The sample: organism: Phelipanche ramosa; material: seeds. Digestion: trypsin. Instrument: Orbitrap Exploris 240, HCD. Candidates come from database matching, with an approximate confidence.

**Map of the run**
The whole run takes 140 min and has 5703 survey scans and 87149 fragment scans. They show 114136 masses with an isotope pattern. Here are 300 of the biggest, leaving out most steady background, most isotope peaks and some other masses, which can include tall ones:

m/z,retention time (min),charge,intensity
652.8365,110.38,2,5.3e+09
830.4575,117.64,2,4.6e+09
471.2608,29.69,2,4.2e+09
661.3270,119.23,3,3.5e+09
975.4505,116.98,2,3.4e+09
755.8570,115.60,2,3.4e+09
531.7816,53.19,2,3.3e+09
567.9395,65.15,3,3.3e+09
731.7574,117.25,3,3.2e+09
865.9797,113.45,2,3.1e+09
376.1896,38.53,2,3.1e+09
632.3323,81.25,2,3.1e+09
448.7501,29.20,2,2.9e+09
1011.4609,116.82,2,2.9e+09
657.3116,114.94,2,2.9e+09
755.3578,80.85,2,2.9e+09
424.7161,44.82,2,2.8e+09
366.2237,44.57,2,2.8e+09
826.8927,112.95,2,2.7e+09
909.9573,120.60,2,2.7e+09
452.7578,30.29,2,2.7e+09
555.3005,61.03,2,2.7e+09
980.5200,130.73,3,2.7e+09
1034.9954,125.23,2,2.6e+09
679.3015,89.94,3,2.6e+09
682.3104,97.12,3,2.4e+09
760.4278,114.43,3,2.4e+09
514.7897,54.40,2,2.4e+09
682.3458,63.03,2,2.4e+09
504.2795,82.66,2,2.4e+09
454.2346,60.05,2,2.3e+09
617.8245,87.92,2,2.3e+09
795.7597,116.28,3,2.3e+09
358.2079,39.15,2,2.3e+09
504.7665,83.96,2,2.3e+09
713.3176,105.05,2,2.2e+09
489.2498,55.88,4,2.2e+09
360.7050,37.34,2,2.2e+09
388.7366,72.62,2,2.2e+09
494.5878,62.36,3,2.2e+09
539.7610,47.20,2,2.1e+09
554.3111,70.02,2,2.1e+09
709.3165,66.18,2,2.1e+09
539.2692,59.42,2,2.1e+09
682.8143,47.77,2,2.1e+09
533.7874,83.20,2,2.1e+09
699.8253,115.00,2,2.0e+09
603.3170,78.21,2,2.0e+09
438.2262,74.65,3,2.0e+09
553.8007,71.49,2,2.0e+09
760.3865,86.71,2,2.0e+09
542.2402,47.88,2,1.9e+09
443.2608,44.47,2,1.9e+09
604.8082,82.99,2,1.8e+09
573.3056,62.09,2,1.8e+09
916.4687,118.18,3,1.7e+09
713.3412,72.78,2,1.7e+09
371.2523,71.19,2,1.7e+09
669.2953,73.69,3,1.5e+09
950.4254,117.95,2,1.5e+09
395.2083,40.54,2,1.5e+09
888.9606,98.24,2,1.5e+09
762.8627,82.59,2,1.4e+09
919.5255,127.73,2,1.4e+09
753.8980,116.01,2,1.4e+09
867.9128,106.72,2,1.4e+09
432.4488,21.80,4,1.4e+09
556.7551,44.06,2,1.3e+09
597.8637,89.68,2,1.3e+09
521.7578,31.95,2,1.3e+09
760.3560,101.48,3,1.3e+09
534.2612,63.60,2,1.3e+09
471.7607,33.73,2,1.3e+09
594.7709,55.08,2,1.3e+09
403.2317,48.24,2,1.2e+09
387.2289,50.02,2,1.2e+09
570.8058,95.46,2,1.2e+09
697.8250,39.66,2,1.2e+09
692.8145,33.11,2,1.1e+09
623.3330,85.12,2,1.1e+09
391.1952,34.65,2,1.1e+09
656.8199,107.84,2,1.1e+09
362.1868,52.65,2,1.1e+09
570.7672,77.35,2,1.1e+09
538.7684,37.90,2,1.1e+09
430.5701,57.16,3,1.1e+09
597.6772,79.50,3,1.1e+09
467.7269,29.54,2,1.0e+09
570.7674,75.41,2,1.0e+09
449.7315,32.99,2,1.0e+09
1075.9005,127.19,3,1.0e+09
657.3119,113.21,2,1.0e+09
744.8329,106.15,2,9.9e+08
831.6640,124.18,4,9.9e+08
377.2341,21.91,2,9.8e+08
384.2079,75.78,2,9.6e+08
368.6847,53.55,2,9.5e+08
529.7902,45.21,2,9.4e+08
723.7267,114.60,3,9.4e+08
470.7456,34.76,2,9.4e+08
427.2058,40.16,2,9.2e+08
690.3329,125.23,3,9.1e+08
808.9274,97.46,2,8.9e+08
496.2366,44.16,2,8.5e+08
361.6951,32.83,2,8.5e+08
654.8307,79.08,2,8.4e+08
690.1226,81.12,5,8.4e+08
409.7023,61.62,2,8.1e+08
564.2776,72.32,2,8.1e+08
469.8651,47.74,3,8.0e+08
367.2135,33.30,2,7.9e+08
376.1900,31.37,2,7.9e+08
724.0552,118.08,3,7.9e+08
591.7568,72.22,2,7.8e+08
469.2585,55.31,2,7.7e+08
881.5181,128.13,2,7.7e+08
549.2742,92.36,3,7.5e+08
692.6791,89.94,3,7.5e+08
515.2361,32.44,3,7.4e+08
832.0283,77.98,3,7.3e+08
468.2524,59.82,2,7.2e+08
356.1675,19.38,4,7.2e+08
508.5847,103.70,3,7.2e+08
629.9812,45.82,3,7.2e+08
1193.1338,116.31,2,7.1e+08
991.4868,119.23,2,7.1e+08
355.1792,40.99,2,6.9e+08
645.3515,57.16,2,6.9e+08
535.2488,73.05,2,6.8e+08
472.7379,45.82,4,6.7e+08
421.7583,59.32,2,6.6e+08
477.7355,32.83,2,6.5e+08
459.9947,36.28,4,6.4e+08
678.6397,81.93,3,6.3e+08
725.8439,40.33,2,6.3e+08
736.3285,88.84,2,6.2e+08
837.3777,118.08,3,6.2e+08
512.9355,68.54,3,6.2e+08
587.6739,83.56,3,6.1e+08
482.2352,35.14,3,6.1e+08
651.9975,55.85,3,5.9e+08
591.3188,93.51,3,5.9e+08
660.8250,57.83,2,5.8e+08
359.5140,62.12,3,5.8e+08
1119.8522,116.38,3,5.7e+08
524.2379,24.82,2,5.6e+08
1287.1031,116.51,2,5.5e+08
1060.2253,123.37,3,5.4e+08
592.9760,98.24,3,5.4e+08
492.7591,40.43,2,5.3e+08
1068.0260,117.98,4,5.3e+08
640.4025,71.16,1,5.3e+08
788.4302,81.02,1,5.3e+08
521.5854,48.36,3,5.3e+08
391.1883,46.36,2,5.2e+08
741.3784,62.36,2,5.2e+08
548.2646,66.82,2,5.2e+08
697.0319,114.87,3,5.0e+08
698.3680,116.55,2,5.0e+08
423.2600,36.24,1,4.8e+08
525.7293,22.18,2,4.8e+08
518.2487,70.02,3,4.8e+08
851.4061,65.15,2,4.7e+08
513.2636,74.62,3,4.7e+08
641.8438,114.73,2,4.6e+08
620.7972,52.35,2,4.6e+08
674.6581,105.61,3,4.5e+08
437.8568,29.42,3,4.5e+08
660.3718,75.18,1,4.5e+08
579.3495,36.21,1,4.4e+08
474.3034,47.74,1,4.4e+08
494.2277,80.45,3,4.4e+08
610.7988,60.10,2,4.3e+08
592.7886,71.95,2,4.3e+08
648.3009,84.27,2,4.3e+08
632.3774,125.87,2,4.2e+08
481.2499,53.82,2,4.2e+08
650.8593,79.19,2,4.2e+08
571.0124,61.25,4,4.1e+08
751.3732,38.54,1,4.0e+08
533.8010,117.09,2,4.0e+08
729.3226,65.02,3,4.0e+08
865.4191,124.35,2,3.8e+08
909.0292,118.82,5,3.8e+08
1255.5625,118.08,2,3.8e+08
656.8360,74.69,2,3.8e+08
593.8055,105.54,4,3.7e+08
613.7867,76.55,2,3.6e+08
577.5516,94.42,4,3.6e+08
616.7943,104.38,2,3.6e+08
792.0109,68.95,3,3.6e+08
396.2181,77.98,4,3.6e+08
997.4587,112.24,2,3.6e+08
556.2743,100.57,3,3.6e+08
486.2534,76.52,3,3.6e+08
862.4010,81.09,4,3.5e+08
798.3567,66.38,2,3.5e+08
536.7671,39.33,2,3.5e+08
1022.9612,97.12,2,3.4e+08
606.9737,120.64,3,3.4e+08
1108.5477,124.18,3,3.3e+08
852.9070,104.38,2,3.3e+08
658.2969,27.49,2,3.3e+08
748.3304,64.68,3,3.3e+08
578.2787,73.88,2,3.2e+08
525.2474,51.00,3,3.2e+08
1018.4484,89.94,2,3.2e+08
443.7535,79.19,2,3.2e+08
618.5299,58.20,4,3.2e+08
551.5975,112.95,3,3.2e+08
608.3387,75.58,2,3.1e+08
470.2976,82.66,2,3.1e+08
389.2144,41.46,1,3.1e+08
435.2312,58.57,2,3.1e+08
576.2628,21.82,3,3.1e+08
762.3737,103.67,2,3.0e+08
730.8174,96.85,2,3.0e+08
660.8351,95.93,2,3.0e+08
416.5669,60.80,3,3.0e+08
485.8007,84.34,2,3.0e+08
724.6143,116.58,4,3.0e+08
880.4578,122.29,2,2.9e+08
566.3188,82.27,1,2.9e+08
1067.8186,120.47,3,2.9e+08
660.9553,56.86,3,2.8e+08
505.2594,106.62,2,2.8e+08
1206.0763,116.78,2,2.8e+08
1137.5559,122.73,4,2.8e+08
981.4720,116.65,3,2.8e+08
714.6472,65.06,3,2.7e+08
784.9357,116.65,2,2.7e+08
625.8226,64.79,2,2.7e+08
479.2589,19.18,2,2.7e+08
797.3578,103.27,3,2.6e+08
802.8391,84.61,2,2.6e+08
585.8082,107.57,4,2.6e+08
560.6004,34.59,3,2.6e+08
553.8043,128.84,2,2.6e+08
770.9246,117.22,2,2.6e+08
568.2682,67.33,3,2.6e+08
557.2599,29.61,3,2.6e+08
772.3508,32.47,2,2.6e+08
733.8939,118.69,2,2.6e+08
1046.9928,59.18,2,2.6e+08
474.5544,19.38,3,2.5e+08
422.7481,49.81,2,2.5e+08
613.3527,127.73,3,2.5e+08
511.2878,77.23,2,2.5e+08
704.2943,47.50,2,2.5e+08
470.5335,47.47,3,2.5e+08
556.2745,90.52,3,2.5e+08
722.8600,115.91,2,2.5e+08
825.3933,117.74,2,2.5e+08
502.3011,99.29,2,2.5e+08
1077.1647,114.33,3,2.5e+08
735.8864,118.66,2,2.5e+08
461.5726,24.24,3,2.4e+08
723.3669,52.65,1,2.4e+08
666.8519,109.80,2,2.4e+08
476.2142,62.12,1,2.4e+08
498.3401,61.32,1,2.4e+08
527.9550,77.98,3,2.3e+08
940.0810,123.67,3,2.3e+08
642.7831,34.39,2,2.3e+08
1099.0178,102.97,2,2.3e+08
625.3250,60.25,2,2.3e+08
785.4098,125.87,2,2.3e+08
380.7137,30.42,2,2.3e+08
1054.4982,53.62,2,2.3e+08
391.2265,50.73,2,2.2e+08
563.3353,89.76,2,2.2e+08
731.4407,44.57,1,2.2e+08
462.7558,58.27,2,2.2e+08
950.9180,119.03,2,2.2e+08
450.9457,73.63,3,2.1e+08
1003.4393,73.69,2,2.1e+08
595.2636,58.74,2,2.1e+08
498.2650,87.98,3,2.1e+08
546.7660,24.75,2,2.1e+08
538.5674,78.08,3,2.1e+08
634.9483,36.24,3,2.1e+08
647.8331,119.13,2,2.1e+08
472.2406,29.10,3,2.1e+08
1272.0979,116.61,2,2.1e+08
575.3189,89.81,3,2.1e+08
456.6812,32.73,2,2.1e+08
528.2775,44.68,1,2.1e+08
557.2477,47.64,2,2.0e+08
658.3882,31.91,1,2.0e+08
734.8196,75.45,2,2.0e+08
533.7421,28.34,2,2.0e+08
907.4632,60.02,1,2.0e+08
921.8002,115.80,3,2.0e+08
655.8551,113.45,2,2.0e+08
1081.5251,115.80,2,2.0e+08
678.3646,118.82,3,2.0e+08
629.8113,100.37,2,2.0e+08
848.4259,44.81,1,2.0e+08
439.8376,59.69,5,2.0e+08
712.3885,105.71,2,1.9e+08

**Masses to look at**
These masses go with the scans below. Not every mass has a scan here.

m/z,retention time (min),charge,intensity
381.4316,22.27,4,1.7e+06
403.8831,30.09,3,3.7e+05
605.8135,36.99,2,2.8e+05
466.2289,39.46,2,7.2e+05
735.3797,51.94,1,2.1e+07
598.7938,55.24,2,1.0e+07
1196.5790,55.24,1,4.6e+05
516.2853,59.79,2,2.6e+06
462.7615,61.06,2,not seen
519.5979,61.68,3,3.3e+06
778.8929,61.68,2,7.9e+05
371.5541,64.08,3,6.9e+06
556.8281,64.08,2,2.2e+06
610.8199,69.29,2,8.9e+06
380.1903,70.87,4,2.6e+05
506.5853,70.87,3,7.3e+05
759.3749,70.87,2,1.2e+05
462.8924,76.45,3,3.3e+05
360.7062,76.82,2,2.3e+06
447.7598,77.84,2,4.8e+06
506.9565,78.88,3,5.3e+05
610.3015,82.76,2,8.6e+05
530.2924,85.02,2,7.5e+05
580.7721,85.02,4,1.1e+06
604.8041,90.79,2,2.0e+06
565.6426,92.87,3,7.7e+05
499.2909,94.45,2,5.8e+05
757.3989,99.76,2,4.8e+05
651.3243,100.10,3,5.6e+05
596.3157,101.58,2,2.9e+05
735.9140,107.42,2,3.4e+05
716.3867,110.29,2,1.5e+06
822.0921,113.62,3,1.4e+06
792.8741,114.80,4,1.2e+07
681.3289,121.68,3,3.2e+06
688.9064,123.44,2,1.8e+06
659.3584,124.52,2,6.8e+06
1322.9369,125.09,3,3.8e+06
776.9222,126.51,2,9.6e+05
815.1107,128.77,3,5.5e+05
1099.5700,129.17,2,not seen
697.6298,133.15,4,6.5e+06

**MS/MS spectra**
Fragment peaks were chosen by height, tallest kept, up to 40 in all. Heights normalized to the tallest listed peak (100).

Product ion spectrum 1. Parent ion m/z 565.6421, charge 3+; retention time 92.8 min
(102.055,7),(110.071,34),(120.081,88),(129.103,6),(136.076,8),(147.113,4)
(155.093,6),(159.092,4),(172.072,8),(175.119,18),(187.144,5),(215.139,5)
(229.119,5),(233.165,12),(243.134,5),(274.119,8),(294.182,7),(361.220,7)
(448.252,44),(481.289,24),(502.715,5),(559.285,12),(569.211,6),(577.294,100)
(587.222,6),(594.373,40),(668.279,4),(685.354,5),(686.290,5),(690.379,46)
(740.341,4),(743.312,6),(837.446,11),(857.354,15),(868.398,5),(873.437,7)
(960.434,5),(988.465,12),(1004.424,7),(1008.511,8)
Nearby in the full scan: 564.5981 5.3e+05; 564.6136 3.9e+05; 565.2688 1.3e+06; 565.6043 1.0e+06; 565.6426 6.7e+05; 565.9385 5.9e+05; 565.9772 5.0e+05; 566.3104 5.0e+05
Peptide call: NRPIIIDSTEYVFK
Confidence: 0.99
Peak annotations:
m/z 102.055: immonium E
m/z 120.081: immonium F
m/z 129.103: y1-18
m/z 136.076: immonium Y
m/z 147.113: y1
m/z 294.182: y2
m/z 481.289: b4
m/z 594.373: b5
m/z 685.354: y5
m/z 873.437: y7
m/z 988.465: y8

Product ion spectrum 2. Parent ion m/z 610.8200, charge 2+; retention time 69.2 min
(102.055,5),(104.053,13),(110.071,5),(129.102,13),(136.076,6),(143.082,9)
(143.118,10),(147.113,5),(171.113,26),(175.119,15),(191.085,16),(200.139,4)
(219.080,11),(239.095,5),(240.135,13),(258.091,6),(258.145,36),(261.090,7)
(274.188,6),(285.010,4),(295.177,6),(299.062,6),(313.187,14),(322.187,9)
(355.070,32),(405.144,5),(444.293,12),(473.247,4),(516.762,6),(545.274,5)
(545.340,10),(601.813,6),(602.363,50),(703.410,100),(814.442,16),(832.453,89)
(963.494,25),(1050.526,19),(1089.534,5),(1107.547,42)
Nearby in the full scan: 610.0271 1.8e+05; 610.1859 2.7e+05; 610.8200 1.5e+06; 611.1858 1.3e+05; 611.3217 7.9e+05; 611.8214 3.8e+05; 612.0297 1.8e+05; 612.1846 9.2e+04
Peptide call: LGSMETGTGLVR
Confidence: 0.99
Peak annotations:
m/z 102.055: immonium E
m/z 104.053: immonium M
m/z 143.118: a2
m/z 171.113: b2
m/z 175.119: y1
m/z 191.085: int(SM-28)
m/z 219.080: int(SM)
m/z 240.135: b3-18
m/z 258.145: b3
m/z 261.090: int(ME)
m/z 274.188: y2
m/z 405.144: int(GSME)
m/z 444.293: y4
m/z 473.247: y9-18^2+
m/z 516.762: y10-18^2+
m/z 545.274: y11-18^2+
m/z 545.340: y5
m/z 601.813: parent-18^2+
m/z 602.363: y6
m/z 703.410: y7
m/z 814.442: y8-18
m/z 832.453: y8
m/z 963.494: y9
m/z 1050.526: y10
m/z 1089.534: y11-18
m/z 1107.547: y11

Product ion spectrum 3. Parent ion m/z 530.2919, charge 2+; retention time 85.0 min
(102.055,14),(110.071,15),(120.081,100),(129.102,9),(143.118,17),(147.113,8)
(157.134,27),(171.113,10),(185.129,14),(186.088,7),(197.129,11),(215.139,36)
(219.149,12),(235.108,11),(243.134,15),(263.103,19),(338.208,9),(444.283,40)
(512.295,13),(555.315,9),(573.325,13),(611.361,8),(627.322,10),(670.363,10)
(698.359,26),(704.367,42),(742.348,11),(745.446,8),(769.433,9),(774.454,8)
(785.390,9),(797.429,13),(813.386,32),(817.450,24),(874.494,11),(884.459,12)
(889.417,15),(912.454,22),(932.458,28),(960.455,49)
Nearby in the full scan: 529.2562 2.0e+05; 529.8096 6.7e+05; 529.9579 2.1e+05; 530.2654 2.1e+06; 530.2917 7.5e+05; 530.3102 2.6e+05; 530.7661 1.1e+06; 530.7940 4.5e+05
Peptide call: ELIMEPSIK
Confidence: 0.50
Next best: ELIMEPSLK (0.50)
Peak annotations (first sequence):
m/z 102.055: a1
m/z 129.102: y1-18
m/z 147.113: y1
m/z 215.139: a2
m/z 243.134: b2
m/z 338.208: b3-18
m/z 444.283: y4
m/z 555.315: y5-18
m/z 573.325: y5
m/z 704.367: y6
m/z 817.450: y7

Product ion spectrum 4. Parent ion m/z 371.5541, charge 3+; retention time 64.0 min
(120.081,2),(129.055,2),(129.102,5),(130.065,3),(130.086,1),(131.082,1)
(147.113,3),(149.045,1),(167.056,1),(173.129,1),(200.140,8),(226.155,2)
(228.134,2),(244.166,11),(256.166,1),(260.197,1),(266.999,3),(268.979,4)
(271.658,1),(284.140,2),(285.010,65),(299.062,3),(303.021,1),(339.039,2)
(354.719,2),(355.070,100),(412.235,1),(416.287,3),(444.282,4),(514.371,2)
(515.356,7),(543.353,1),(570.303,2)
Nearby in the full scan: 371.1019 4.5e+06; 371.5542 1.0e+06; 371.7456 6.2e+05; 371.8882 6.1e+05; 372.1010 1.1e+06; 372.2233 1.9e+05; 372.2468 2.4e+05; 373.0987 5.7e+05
Peptide call: GTKPWVSLPK
Confidence: 0.90
Peak annotations:
m/z 129.102: y1-18
m/z 130.086: y1-17
m/z 131.082: a2
m/z 147.113: y1
m/z 226.155: y2-18
m/z 244.166: y2
m/z 444.282: y4
m/z 543.353: y5
m/z 570.303: b5

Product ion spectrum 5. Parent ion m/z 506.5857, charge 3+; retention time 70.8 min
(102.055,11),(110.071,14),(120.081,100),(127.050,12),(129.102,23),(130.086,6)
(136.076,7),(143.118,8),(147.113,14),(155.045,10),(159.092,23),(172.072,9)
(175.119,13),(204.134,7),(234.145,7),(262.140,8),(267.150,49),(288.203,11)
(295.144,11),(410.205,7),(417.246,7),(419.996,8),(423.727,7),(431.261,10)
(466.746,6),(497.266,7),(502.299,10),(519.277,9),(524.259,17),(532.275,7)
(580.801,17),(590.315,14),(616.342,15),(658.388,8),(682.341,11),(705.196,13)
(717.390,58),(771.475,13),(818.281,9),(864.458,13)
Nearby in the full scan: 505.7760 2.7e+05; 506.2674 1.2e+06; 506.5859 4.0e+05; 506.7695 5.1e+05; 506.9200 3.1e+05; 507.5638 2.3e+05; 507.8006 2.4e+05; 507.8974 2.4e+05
Peptide call: GNWLDLHYKEDK
Confidence: 0.99
Peak annotations:
m/z 102.055: immonium E
m/z 110.071: immonium H
m/z 129.102: y1-18
m/z 130.086: y1-17
m/z 136.076: immonium Y
m/z 147.113: y1
m/z 155.045: b2-17
m/z 159.092: immonium W
m/z 172.072: b2
m/z 262.140: y2
m/z 410.205: y6^2+
m/z 466.746: y7^2+
m/z 519.277: y4
m/z 524.259: y8^2+
m/z 580.801: y9^2+
m/z 682.341: y5

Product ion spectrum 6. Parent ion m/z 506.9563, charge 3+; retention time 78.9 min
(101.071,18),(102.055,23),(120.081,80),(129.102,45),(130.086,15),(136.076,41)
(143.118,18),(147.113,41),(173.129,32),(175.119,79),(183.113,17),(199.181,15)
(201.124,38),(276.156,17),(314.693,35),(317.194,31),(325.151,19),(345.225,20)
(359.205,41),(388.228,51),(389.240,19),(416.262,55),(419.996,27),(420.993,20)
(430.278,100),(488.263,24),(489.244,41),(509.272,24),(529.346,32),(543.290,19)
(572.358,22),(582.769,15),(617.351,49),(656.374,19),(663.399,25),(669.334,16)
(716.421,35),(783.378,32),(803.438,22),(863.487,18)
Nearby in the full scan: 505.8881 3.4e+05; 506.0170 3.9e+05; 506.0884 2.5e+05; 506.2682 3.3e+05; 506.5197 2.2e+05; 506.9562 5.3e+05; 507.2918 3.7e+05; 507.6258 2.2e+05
Peptide call: KREEIFVDIIEK
Confidence: 0.99
Peak annotations:
m/z 102.055: immonium E
m/z 120.081: immonium F
m/z 129.102: y1-18
m/z 130.086: y1-17
m/z 147.113: y1
m/z 276.156: y2
m/z 389.240: y3
m/z 509.272: b8^2+
m/z 543.290: b4
m/z 617.351: y5
m/z 656.374: b5
m/z 716.421: y6
m/z 803.438: b6
m/z 863.487: y7

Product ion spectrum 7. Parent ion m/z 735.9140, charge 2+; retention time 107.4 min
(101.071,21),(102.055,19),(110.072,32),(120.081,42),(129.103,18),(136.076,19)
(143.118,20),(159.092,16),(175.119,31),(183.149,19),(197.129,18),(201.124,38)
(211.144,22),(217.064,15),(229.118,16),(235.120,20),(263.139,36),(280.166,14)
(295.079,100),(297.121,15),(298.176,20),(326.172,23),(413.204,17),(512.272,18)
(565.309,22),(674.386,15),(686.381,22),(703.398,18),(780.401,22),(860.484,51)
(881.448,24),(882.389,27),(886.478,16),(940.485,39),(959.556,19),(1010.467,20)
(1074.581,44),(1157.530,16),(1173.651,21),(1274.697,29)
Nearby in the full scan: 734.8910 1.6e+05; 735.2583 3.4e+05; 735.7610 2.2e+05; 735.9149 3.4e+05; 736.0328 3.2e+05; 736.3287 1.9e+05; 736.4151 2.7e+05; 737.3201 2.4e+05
Peptide call: VPTVDVSVVDLTAR
Confidence: 0.99
Peak annotations:
m/z 175.119: y1
m/z 197.129: b2
m/z 280.166: b3-18
m/z 298.176: b3
m/z 413.204: int(PTVD)
m/z 512.272: b5
m/z 674.386: y6
m/z 686.381: y13^2+
m/z 860.484: y8
m/z 959.556: y9
m/z 1074.581: y10
m/z 1173.651: y11
m/z 1274.697: y12

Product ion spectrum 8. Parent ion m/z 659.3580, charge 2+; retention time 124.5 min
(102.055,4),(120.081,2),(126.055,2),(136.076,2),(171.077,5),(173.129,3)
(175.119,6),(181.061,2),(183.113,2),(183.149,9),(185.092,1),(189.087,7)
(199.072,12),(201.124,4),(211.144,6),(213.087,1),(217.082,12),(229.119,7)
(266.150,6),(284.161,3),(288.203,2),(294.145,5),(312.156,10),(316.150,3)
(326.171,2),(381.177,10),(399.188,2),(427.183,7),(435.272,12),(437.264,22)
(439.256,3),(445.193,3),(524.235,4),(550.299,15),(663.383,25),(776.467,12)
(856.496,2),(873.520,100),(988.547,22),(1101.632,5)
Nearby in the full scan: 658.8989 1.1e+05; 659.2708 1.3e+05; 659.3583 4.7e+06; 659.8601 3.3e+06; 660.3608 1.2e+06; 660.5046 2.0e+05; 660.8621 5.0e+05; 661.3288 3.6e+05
Peptide call: ESLDPLLDFLR
Confidence: 0.99
Peak annotations:
m/z 102.055: a1
m/z 120.081: immonium F
m/z 173.129: int(SL-28)
m/z 175.119: y1
m/z 183.113: int(SL-18)
m/z 183.149: int(PL-28)
m/z 185.092: int(DP-28)
m/z 189.087: a2
m/z 199.072: b2-18
m/z 201.124: int(SL)
m/z 211.144: int(PL)
m/z 213.087: int(DP)
m/z 217.082: b2
m/z 229.119: int(LD)
m/z 288.203: y2
m/z 312.156: b3-18
m/z 316.150: int(SLD)
m/z 326.171: int(LDP)
m/z 427.183: b4-18
m/z 435.272: y3
m/z 437.264: y7^2+
m/z 439.256: int(LDPL)
m/z 445.193: b4
m/z 524.235: b5-18
m/z 550.299: y4
m/z 663.383: y5
m/z 776.467: y6
m/z 856.496: y7-17
m/z 873.520: y7
m/z 988.547: y8
m/z 1101.632: y9

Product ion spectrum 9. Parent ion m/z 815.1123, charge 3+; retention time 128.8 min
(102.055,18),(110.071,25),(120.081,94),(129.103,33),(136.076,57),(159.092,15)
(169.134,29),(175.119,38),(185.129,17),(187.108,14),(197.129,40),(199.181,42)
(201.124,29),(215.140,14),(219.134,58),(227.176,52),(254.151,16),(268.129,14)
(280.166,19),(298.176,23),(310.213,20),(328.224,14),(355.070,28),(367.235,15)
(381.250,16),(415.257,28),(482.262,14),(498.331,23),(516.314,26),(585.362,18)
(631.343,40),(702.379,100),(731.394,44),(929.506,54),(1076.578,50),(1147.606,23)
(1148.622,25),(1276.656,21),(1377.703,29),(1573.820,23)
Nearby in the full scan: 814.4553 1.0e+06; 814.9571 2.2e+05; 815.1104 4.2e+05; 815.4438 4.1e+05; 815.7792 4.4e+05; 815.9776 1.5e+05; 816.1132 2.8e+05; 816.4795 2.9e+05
Peptide call: LLTAVSPSTPVTEAFNLADDILR
Confidence: 0.99
Peak annotations:
m/z 102.055: immonium E
m/z 120.081: immonium F
m/z 169.134: int(PV-28)
m/z 175.119: y1
m/z 185.129: int(LA)
m/z 187.108: int(VS)
m/z 197.129: int(PV)
m/z 199.181: a2
m/z 201.124: int(VT)
m/z 215.140: int(LT)
m/z 227.176: b2
m/z 280.166: int(TPV-18)
m/z 298.176: int(TPV)
m/z 310.213: b3-18
m/z 328.224: b3
m/z 381.250: b4-18
m/z 482.262: int(PSTPV)
m/z 498.331: b5
m/z 516.314: y4
m/z 585.362: b6
m/z 631.343: y5
m/z 702.379: y6
m/z 929.506: y8
m/z 1076.578: y9
m/z 1147.606: y10
m/z 1276.656: y11
m/z 1377.703: y12
m/z 1573.820: y14

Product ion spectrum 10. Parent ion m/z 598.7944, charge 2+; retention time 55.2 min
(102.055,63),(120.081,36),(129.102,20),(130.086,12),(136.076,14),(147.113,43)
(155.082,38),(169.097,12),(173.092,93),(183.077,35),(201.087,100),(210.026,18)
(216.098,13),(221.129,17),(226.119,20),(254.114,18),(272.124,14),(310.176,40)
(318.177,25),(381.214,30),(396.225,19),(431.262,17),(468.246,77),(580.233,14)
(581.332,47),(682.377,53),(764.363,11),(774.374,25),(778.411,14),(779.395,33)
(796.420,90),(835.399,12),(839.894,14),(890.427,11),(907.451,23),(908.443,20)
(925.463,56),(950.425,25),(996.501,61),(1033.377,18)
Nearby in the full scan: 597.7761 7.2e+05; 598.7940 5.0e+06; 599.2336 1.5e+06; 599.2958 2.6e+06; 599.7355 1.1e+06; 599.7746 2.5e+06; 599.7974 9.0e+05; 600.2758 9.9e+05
Peptide call: EAAENTLSAYK
Confidence: 0.99
Peak annotations:
m/z 102.055: a1
m/z 129.102: y1-18
m/z 130.086: y1-17
m/z 136.076: immonium Y
m/z 147.113: y1
m/z 173.092: a2
m/z 183.077: b2-18
m/z 201.087: b2
m/z 216.098: int(NT)
m/z 254.114: b3-18
m/z 272.124: b3
m/z 310.176: y2
m/z 381.214: y3
m/z 468.246: y4
m/z 581.332: y5
m/z 682.377: y6
m/z 778.411: y7-18
m/z 779.395: y7-17
m/z 796.420: y7
m/z 907.451: y8-18
m/z 908.443: y8-17
m/z 925.463: y8
m/z 996.501: y9

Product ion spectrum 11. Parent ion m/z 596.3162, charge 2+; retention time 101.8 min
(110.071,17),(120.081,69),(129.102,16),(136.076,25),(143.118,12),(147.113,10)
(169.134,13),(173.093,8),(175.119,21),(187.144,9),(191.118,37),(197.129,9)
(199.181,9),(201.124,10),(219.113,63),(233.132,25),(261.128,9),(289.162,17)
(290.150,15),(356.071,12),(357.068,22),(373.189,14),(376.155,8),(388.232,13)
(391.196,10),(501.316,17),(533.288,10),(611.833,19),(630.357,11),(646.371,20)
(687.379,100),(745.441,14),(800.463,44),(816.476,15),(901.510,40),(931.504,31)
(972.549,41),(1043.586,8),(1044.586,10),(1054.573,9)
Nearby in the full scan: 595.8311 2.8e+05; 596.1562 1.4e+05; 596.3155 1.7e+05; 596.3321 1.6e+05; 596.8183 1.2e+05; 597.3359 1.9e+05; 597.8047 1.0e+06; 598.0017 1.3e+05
Peptide call: M(+15.99)LDAVLLNMR
Confidence: 0.50
Next best: M(+15.99)LDAVILNMR (0.50)
Peak annotations (first sequence):
m/z 175.119: y1
m/z 197.129: b2-64
m/z 233.132: a2
m/z 261.128: b2
m/z 376.155: b3
m/z 533.288: y4
m/z 646.371: y5
m/z 745.441: y6
m/z 816.476: y7
m/z 931.504: y8
m/z 1044.586: y9
Probably co-isolated: FAATLGELVGGR/2 at m/z 595.83, with b2 219.113, y3 289.162, b3 290.150, y4 388.232, b4 391.196, y5 501.316, y6 630.357, y7 687.379, y8 800.463, y9 901.510, y10 972.549, y11 1043.586

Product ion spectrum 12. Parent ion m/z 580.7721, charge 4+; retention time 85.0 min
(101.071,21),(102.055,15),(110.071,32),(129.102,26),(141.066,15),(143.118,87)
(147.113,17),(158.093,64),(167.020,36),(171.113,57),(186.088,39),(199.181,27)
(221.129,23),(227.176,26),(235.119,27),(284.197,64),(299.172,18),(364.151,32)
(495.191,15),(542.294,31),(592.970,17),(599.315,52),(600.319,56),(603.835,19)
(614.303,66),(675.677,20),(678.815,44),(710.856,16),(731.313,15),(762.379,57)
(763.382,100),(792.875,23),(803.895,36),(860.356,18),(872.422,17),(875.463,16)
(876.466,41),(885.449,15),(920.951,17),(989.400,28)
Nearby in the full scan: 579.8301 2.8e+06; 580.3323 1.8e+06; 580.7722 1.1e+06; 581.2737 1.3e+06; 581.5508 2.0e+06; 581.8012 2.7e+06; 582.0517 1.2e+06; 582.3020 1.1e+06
Peptide call: TFDMIQDLSESENKEDYKK
Confidence: 0.90
Peak annotations:
m/z 101.071: immonium Q
m/z 102.055: immonium E
m/z 129.102: y1-18
m/z 147.113: y1
m/z 221.129: a2
m/z 364.151: b3
m/z 495.191: b4
m/z 678.815: y11^2+
m/z 792.875: y13^2+

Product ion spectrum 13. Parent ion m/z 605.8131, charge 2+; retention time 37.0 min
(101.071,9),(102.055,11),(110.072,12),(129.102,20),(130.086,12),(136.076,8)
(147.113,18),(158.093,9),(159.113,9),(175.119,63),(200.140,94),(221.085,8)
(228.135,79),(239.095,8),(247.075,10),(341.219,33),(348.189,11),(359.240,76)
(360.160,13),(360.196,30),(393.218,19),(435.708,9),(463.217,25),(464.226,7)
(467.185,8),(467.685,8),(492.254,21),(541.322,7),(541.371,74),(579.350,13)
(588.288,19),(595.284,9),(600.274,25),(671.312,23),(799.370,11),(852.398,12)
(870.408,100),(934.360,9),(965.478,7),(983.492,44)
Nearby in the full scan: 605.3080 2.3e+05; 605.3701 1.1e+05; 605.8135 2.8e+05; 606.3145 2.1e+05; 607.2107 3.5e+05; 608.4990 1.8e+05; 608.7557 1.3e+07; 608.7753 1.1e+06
Peptide call: NLIAQAHN(+0.98)GSGK
Confidence: 0.98
Peak annotations:
m/z 101.071: immonium Q
m/z 110.072: immonium H
m/z 129.102: y1-18
m/z 130.086: y1-17
m/z 147.113: y1
m/z 200.140: a2
m/z 228.135: b2
m/z 341.219: b3
m/z 348.189: y4
m/z 435.708: y9^2+
m/z 463.217: y5
m/z 492.254: y10^2+
m/z 600.274: y6
m/z 671.312: y7
m/z 799.370: y8
m/z 852.398: y9-18
m/z 870.408: y9
m/z 965.478: y10-18
m/z 983.492: y10

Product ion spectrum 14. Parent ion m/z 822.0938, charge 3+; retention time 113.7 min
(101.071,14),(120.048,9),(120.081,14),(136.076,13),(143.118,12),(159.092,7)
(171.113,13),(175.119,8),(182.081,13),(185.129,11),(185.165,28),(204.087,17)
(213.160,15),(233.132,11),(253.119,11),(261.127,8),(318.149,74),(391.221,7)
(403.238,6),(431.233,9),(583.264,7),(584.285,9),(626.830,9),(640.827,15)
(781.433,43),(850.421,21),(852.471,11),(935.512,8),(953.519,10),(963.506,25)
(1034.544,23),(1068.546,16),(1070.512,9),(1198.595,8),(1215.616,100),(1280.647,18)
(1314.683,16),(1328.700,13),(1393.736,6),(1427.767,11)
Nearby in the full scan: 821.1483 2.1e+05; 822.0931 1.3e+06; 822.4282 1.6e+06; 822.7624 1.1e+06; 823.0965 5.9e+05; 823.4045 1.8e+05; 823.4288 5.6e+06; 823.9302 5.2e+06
Peptide call: LVQTMDYSVIVFDTAPTGHTLR
Confidence: 0.90
Peak annotations:
m/z 101.071: immonium Q
m/z 120.081: immonium F
m/z 136.076: immonium Y
m/z 175.119: y1
m/z 185.165: a2
m/z 213.160: b2
m/z 391.221: y7^2+
m/z 781.433: y7
m/z 852.471: y8
m/z 935.512: y9-18
m/z 953.519: y9
m/z 1068.546: y10
m/z 1198.595: y11-17
m/z 1215.616: y11
m/z 1314.683: y12
m/z 1427.767: y13

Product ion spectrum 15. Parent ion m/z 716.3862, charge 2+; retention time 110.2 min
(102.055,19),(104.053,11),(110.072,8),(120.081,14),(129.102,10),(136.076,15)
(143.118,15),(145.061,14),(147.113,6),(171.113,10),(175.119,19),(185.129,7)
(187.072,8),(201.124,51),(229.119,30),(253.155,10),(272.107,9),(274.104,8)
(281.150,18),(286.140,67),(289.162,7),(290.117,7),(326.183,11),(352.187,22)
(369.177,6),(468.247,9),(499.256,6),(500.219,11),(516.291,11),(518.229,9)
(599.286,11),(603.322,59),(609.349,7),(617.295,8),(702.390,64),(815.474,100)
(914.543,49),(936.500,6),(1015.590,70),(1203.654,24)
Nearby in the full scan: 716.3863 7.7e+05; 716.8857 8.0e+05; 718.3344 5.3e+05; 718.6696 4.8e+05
Peptide call: DLGMTVLVSQVNR
Confidence: 0.99
Peak annotations:
m/z 104.053: immonium M
m/z 143.118: int(LG-28)
m/z 171.113: int(LG)
m/z 175.119: y1
m/z 201.124: a2
m/z 229.119: b2
m/z 272.107: int(GMT-18)
m/z 286.140: b3
m/z 289.162: y2
m/z 290.117: int(GMT)
m/z 500.219: b5-18
m/z 516.291: y4
m/z 518.229: b5
m/z 599.286: b6-18
m/z 603.322: y5
m/z 617.295: b6
m/z 702.390: y6
m/z 815.474: y7
m/z 914.543: y8
m/z 1015.590: y9
m/z 1203.654: y11

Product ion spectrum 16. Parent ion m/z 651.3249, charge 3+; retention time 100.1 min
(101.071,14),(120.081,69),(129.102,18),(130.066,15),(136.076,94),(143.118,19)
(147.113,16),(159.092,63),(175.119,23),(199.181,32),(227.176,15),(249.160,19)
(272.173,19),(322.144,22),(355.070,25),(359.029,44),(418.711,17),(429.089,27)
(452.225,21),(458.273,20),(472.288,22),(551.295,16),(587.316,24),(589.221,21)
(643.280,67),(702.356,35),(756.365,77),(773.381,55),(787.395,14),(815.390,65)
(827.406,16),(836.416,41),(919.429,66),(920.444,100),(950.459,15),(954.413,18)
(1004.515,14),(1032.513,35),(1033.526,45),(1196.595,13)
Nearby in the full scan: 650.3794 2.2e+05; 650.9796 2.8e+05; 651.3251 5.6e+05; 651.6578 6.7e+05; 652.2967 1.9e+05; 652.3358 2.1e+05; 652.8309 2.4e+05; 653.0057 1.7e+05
Peptide call: RDENQLYIFADDTVPR
Confidence: 0.99
Peak annotations:
m/z 101.071: immonium Q
m/z 120.081: immonium F
m/z 136.076: immonium Y
m/z 175.119: y1
m/z 272.173: y2
m/z 322.144: b5^2+
m/z 472.288: y4
m/z 587.316: y5
m/z 643.280: b5
m/z 756.365: b6
m/z 773.381: y7
m/z 919.429: b7
m/z 920.444: y8
m/z 1004.515: a8
m/z 1032.513: b8
m/z 1033.526: y9
m/z 1196.595: y10

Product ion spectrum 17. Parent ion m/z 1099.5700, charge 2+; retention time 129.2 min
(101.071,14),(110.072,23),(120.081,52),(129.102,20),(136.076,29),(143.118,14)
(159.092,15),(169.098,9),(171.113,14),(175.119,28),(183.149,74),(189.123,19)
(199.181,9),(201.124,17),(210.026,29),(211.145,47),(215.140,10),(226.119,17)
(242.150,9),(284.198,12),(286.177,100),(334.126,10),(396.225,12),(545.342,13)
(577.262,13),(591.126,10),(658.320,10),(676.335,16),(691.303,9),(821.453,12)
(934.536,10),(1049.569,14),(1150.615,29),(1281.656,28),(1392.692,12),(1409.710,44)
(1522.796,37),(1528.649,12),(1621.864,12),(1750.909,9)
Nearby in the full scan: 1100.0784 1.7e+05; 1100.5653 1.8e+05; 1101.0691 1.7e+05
Peptide call: GASFAEIIQMTDIFEGSIIR
Confidence: 0.90
Peak annotations:
m/z 101.071: a2
m/z 120.081: immonium F
m/z 175.119: y1
m/z 545.342: y5
m/z 658.320: b7-18
m/z 676.335: b7
m/z 821.453: y7
m/z 934.536: y8
m/z 1049.569: y9
m/z 1150.615: y10
m/z 1281.656: y11
m/z 1392.692: y12-17
m/z 1409.710: y12
m/z 1522.796: y13

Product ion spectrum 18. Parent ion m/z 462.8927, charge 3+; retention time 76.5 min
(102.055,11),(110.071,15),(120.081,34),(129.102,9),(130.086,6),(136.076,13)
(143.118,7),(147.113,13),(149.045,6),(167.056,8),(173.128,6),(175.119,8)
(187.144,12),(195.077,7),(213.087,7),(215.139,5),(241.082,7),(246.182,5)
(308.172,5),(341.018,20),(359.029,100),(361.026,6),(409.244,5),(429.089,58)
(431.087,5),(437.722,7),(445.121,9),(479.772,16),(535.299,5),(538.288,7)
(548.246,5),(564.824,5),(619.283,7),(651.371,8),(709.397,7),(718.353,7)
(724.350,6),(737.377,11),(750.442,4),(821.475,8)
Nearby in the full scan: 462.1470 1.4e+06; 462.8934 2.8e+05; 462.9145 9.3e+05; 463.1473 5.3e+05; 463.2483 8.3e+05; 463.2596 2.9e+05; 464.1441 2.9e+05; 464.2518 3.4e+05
Peptide call: FTTYHGNFMLR
Confidence: 0.90
Peak annotations:
m/z 110.071: immonium H
m/z 120.081: immonium F
m/z 136.076: immonium Y
m/z 175.119: y1
m/z 437.722: y7^2+
m/z 737.377: y6

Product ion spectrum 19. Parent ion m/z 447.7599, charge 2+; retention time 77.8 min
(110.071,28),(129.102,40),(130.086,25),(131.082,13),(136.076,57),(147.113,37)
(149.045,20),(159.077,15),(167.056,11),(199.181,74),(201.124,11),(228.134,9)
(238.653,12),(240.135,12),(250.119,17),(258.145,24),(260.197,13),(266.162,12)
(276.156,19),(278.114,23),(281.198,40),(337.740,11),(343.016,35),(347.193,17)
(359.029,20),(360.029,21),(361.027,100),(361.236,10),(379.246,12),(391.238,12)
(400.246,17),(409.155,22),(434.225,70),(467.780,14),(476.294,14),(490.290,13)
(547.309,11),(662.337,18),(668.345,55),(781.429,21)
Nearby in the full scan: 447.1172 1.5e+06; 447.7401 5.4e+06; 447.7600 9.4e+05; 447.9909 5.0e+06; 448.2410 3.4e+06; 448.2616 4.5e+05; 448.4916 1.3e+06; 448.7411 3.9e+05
Peptide call: LINYMLK
Confidence: 0.90
Peak annotations:
m/z 129.102: y1-18
m/z 130.086: y1-17
m/z 136.076: immonium Y
m/z 147.113: y1
m/z 199.181: a2
m/z 260.197: y2
m/z 391.238: y3
m/z 409.155: int(NYM)
m/z 668.345: y5
m/z 781.429: y6

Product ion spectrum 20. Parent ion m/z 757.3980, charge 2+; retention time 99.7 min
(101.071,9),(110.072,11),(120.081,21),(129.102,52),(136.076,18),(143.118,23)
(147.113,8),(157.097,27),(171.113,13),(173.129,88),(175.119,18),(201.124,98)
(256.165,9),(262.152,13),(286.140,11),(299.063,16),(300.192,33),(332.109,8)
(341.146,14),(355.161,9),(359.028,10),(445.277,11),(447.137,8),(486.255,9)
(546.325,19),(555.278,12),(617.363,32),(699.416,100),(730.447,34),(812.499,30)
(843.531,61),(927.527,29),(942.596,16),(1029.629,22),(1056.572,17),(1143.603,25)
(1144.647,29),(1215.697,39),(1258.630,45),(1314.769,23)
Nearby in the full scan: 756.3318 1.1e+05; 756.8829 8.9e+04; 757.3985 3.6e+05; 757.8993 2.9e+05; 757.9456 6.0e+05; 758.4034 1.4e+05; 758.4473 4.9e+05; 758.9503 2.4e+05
Peptide call: unassigned

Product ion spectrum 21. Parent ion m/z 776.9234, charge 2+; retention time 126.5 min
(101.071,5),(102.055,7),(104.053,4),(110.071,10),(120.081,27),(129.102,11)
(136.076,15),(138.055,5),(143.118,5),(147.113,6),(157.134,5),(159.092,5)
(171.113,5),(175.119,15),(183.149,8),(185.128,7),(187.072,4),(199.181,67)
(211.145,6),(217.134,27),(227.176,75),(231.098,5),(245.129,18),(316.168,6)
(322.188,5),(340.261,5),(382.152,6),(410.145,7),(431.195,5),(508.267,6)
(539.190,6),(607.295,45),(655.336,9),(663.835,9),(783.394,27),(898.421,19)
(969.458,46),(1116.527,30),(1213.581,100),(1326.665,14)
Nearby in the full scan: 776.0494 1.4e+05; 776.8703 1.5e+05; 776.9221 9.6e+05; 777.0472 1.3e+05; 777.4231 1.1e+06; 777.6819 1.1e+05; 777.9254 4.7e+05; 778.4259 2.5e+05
Peptide call: no peptide assigned

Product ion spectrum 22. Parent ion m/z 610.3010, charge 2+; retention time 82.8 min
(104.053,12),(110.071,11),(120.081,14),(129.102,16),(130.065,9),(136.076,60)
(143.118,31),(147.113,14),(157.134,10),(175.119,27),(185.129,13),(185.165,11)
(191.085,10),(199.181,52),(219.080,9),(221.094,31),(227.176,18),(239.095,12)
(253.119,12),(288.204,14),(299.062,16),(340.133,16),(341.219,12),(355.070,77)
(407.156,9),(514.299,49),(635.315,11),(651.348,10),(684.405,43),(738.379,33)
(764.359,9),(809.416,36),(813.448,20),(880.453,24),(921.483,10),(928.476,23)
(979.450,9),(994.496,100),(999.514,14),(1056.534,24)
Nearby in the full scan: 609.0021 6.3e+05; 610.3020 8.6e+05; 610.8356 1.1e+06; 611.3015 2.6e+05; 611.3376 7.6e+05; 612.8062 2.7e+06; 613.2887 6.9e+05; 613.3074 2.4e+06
Peptide call: YGADEGLPELR
Confidence: 0.99
Peak annotations:
m/z 136.076: immonium Y
m/z 175.119: y1
m/z 221.094: b2
m/z 288.204: y2
m/z 407.156: b4
m/z 514.299: y4
m/z 684.405: y6
m/z 813.448: y7
m/z 928.476: y8
m/z 999.514: y9
m/z 1056.534: y10
Probably co-isolated: IINAASFTVER/2 at m/z 610.84, with b2 227.176, b3 341.219, y5 651.348, y6 738.379, y7 809.416, y8 880.453, y9 994.496

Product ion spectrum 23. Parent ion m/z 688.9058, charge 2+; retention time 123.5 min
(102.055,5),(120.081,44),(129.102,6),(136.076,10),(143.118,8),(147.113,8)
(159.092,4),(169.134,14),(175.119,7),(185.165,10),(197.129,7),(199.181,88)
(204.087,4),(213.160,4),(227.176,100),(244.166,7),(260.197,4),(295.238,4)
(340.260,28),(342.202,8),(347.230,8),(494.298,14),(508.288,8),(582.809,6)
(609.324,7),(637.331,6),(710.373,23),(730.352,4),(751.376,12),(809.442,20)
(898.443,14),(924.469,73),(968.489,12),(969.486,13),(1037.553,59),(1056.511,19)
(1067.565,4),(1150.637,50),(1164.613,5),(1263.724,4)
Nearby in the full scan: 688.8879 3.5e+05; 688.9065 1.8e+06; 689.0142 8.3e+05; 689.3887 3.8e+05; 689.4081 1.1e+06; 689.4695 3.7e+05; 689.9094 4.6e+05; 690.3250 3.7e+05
Peptide call: LLLLDVTDFSLK
Confidence: 0.99
Peak annotations:
m/z 120.081: immonium F
m/z 129.102: y1-18
m/z 147.113: y1
m/z 199.181: a2
m/z 227.176: b2
m/z 260.197: y2
m/z 340.260: b3
m/z 342.202: int(LLD)
m/z 347.230: y3
m/z 494.298: y4
m/z 609.324: y5
m/z 710.373: y6
m/z 809.442: y7
m/z 924.469: y8
m/z 1037.553: y9
m/z 1150.637: y10
m/z 1263.724: y11

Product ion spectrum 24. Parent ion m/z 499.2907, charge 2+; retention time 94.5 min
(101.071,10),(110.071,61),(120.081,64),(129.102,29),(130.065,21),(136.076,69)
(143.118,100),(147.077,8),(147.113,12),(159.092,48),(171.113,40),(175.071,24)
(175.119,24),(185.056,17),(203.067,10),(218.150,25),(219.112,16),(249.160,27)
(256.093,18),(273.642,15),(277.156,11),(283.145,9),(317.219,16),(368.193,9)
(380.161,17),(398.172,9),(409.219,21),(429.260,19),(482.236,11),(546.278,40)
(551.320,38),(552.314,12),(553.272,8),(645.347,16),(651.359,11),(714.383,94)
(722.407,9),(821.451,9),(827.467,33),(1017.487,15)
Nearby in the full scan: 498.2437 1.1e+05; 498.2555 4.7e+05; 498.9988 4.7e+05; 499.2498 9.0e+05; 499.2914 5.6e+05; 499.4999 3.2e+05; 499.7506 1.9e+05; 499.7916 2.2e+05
Peptide call: GLIYSFVAK
Confidence: 0.99
Peak annotations:
m/z 120.081: immonium F
m/z 129.102: y1-18
m/z 136.076: immonium Y
m/z 143.118: a2
m/z 147.113: y1
m/z 171.113: b2
m/z 218.150: y2
m/z 249.160: int(IY-28)
m/z 277.156: int(IY)
m/z 317.219: y3
m/z 380.161: int(YSF-18)
m/z 398.172: int(YSF)
m/z 551.320: y5
m/z 714.383: y6
m/z 827.467: y7

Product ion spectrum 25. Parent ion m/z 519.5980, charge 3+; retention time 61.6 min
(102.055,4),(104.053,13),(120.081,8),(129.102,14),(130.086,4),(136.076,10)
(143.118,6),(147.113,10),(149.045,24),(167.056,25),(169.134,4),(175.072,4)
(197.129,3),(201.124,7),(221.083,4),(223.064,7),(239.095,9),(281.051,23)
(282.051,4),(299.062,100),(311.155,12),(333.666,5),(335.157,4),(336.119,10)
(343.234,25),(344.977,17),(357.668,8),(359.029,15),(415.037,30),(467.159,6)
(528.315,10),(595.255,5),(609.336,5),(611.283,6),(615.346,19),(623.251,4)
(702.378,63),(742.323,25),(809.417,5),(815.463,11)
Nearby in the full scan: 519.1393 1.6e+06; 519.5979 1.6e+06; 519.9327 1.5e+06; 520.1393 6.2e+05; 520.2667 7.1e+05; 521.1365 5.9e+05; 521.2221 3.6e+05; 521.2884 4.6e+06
Peptide call: FKDGYMISSGQPVK
Confidence: 0.99
Peak annotations:
m/z 104.053: immonium M
m/z 120.081: immonium F
m/z 129.102: y1-18
m/z 130.086: y1-17
m/z 136.076: immonium Y
m/z 147.113: y1
m/z 336.119: int(DGY)
m/z 343.234: y3
m/z 467.159: int(DGYM)
m/z 528.315: y5
m/z 611.283: b5
m/z 615.346: y6
m/z 702.378: y7
m/z 742.323: b6
m/z 815.463: y8

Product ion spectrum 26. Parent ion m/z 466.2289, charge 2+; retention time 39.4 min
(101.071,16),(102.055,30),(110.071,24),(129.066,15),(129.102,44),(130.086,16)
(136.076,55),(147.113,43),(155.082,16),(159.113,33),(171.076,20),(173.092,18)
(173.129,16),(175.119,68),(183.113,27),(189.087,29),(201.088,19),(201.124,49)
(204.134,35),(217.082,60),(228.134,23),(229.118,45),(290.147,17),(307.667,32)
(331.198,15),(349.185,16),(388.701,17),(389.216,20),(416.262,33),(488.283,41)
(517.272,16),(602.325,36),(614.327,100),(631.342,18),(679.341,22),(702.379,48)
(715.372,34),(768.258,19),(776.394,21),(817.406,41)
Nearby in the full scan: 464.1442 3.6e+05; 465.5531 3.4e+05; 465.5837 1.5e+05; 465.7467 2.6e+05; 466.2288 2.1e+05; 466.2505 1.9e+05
Peptide call: TDTPNIDR
Confidence: 0.99
Peak annotations:
m/z 175.119: y1
m/z 189.087: a2
m/z 217.082: b2
m/z 290.147: y2
m/z 307.667: y5^2+
m/z 349.185: y6-18^2+
m/z 517.272: y4
m/z 614.327: y5
m/z 715.372: y6

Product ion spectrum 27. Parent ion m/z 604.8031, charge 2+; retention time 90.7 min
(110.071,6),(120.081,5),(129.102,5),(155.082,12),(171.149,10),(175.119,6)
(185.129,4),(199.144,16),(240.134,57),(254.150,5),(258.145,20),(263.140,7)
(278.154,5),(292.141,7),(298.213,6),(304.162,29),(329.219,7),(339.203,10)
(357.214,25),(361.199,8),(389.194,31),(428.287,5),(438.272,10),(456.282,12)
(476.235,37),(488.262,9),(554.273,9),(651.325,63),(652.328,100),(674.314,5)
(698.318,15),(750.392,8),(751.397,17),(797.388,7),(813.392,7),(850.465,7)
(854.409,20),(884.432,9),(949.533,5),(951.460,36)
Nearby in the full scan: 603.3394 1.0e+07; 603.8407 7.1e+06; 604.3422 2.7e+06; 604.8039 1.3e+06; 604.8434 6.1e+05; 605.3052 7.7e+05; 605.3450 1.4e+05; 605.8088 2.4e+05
Peptide call: GSIPGVSFGEMK
Confidence: 0.90
Peak annotations:
m/z 120.081: immonium F
m/z 129.102: y1-18
m/z 240.134: b3-18
m/z 254.150: int(PGV)
m/z 258.145: b3
m/z 278.154: y2
m/z 476.235: y9^2+
m/z 698.318: y6
m/z 797.388: y7
m/z 854.409: y8
m/z 951.460: y9

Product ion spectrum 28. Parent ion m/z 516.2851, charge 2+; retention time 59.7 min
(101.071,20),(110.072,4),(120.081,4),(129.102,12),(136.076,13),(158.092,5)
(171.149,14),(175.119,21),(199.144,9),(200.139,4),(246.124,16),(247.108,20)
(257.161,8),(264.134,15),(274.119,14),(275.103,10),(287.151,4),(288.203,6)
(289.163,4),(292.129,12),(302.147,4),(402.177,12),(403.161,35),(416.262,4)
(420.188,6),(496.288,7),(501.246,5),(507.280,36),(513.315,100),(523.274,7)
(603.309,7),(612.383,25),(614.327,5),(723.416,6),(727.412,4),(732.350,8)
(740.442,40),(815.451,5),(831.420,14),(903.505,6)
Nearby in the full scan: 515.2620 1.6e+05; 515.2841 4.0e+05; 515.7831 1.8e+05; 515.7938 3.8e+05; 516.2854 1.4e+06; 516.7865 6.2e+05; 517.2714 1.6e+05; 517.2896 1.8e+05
Peptide call: QYQVPLQR
Confidence: 0.98
Peak annotations:
m/z 101.071: a1
m/z 136.076: immonium Y
m/z 158.092: y1-17
m/z 175.119: y1
m/z 257.161: y4^2+
m/z 264.134: a2
m/z 274.119: b2-18
m/z 275.103: b2-17
m/z 292.129: b2
m/z 402.177: b3-18
m/z 403.161: b3-17
m/z 416.262: y3
m/z 420.188: b3
m/z 496.288: y4-17
m/z 501.246: b4-18
m/z 507.280: parent-18^2+
m/z 513.315: y4
m/z 612.383: y5
m/z 723.416: y6-17
m/z 740.442: y6
m/z 903.505: y7

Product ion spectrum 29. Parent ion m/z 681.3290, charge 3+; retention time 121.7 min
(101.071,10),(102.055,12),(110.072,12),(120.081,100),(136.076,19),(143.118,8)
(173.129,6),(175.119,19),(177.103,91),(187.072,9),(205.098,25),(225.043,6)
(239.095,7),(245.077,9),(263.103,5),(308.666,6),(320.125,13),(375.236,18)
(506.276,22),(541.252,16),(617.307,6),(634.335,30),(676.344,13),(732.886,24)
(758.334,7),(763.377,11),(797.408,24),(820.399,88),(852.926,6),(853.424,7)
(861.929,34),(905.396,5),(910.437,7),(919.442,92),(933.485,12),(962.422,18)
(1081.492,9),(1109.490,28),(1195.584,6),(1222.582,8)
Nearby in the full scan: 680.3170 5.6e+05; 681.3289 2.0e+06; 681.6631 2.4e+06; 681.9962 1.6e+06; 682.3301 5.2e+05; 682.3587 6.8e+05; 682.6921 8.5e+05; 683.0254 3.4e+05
Peptide call: GFDEEVRDFIAEQMSLR
Confidence: 0.99
Peak annotations:
m/z 101.071: immonium Q
m/z 102.055: immonium E
m/z 120.081: immonium F
m/z 175.119: y1
m/z 177.103: a2
m/z 205.098: b2
m/z 245.077: int(DE)
m/z 263.103: int(FD)
m/z 308.666: y5-18^2+
m/z 320.125: b3
m/z 375.236: y3
m/z 506.276: y4
m/z 617.307: y5-17
m/z 634.335: y5
m/z 732.886: y12^2+
m/z 763.377: y6
m/z 797.408: y13^2+
m/z 852.926: y14-18^2+
m/z 853.424: y14-17^2+
m/z 861.929: y14^2+
m/z 910.437: y15-18^2+
m/z 919.442: y15^2+

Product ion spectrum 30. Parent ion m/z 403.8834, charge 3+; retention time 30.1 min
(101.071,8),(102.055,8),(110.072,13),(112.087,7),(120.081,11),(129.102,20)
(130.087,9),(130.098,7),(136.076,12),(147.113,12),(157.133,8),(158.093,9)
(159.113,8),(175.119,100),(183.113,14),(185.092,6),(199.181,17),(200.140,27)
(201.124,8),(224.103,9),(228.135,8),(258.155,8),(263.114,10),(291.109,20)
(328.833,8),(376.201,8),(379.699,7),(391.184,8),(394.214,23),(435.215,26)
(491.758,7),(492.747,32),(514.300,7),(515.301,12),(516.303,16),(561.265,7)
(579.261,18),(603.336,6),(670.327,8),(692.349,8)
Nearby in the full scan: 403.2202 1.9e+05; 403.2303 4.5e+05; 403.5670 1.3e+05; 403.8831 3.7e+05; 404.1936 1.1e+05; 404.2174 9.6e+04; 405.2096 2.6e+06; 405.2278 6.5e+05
Relative to scan 13, the neutral mass is about 0.98 Da lighter. Recurring here: scan 13's b2 and y1. Shifted by that mass, divided by the ion's charge: scan 13's y7 to 670.327, y9^2+ to 435.215, y10^2+ to 491.758.
Peptide call: NLIAQAHNGSGK
Confidence: 0.90
Peak annotations:
m/z 101.071: immonium Q
m/z 110.072: immonium H
m/z 129.102: y1-18
m/z 130.087: y1-17
m/z 147.113: y1
m/z 200.140: a2
m/z 228.135: b2
m/z 391.184: y8-17^2+
m/z 435.215: y9^2+
m/z 491.758: y10^2+
m/z 670.327: y7

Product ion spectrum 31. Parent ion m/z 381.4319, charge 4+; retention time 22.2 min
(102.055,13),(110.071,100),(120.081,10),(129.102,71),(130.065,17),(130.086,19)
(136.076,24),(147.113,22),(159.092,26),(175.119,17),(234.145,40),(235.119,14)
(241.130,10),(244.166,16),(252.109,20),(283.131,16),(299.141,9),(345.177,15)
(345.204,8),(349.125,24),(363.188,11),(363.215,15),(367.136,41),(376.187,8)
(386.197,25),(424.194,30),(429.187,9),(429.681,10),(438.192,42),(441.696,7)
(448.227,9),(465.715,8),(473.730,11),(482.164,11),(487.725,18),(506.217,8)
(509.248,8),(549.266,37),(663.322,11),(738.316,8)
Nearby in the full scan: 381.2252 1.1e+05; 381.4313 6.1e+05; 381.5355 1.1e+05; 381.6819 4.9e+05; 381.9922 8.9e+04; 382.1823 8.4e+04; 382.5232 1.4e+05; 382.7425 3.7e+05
Peptide call: HNDDKQHVWESK
Confidence: 0.99
Peak annotations:
m/z 102.055: immonium E
m/z 110.071: immonium H
m/z 129.102: y1-18
m/z 130.086: y1-17
m/z 147.113: y1
m/z 159.092: immonium W
m/z 234.145: y2
m/z 252.109: b2
m/z 345.177: y3-18
m/z 349.125: b3-18
m/z 363.188: y3
m/z 367.136: b3
m/z 386.197: y9^3+
m/z 429.187: b7-18^2+
m/z 429.681: b7-17^2+
m/z 438.192: b7^2+
m/z 448.227: y7-18^2+
m/z 482.164: b4
m/z 487.725: b8^2+
m/z 509.248: int(DKQH)
m/z 549.266: y4
m/z 738.316: b6

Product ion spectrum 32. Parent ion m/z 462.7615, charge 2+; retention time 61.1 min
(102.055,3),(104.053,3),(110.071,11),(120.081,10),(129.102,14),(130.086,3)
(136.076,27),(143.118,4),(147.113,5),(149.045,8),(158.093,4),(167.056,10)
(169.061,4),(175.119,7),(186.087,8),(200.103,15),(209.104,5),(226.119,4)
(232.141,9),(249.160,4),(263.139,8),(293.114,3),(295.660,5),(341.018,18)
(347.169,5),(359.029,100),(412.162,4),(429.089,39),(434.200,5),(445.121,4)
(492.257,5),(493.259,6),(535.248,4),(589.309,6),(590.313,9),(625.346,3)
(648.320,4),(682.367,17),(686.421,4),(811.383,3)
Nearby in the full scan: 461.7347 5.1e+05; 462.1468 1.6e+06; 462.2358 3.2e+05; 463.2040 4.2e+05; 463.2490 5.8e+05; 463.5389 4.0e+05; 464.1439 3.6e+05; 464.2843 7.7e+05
Peptide call: HALDLLDK
Confidence: 0.90
Peak annotations:
m/z 110.071: immonium H
m/z 129.102: y1-18
m/z 130.086: y1-17
m/z 147.113: y1
m/z 209.104: b2

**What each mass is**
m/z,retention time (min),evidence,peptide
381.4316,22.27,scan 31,HNDDKQHVWESK
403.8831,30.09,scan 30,NLIAQAHNGSGK
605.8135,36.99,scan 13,NLIAQAHN(+0.98)GSGK
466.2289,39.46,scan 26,TDTPNIDR
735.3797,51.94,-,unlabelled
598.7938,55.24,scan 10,EAAENTLSAYK
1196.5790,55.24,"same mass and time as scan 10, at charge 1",EAAENTLSAYK
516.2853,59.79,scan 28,QYQVPLQR
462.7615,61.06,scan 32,HALDLLDK
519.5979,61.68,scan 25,FKDGYMISSGQPVK
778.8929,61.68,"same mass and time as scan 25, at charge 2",FKDGYMISSGQPVK
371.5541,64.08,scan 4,GTKPWVSLPK
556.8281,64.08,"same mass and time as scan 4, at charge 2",GTKPWVSLPK
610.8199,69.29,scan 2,LGSMETGTGLVR
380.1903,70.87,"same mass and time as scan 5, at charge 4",GNWLDLHYKEDK
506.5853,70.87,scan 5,GNWLDLHYKEDK
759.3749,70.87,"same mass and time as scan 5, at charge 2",GNWLDLHYKEDK
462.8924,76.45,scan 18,FTTYHGNFMLR
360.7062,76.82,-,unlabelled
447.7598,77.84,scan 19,LINYMLK
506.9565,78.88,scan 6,KREEIFVDIIEK
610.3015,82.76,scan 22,YGADEGLPELR
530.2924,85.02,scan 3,ELIMEPSIK (I or L uncertain)
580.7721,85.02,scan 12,TFDMIQDLSESENKEDYKK
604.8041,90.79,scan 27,GSIPGVSFGEMK
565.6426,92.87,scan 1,NRPIIIDSTEYVFK
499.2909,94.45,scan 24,GLIYSFVAK
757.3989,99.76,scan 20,unlabelled
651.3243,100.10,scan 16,RDENQLYIFADDTVPR
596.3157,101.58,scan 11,M(+15.99)LDAVLLNMR (I or L uncertain)
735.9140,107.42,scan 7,VPTVDVSVVDLTAR
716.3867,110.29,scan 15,DLGMTVLVSQVNR
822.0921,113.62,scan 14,LVQTMDYSVIVFDTAPTGHTLR
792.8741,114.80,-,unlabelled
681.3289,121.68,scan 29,GFDEEVRDFIAEQMSLR
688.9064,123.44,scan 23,LLLLDVTDFSLK
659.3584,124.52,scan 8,ESLDPLLDFLR
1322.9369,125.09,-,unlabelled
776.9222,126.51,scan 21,unlabelled
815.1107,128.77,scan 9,LLTAVSPSTPVTEAFNLADDILR
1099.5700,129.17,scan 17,GASFAEIIQMTDIFEGSIIR
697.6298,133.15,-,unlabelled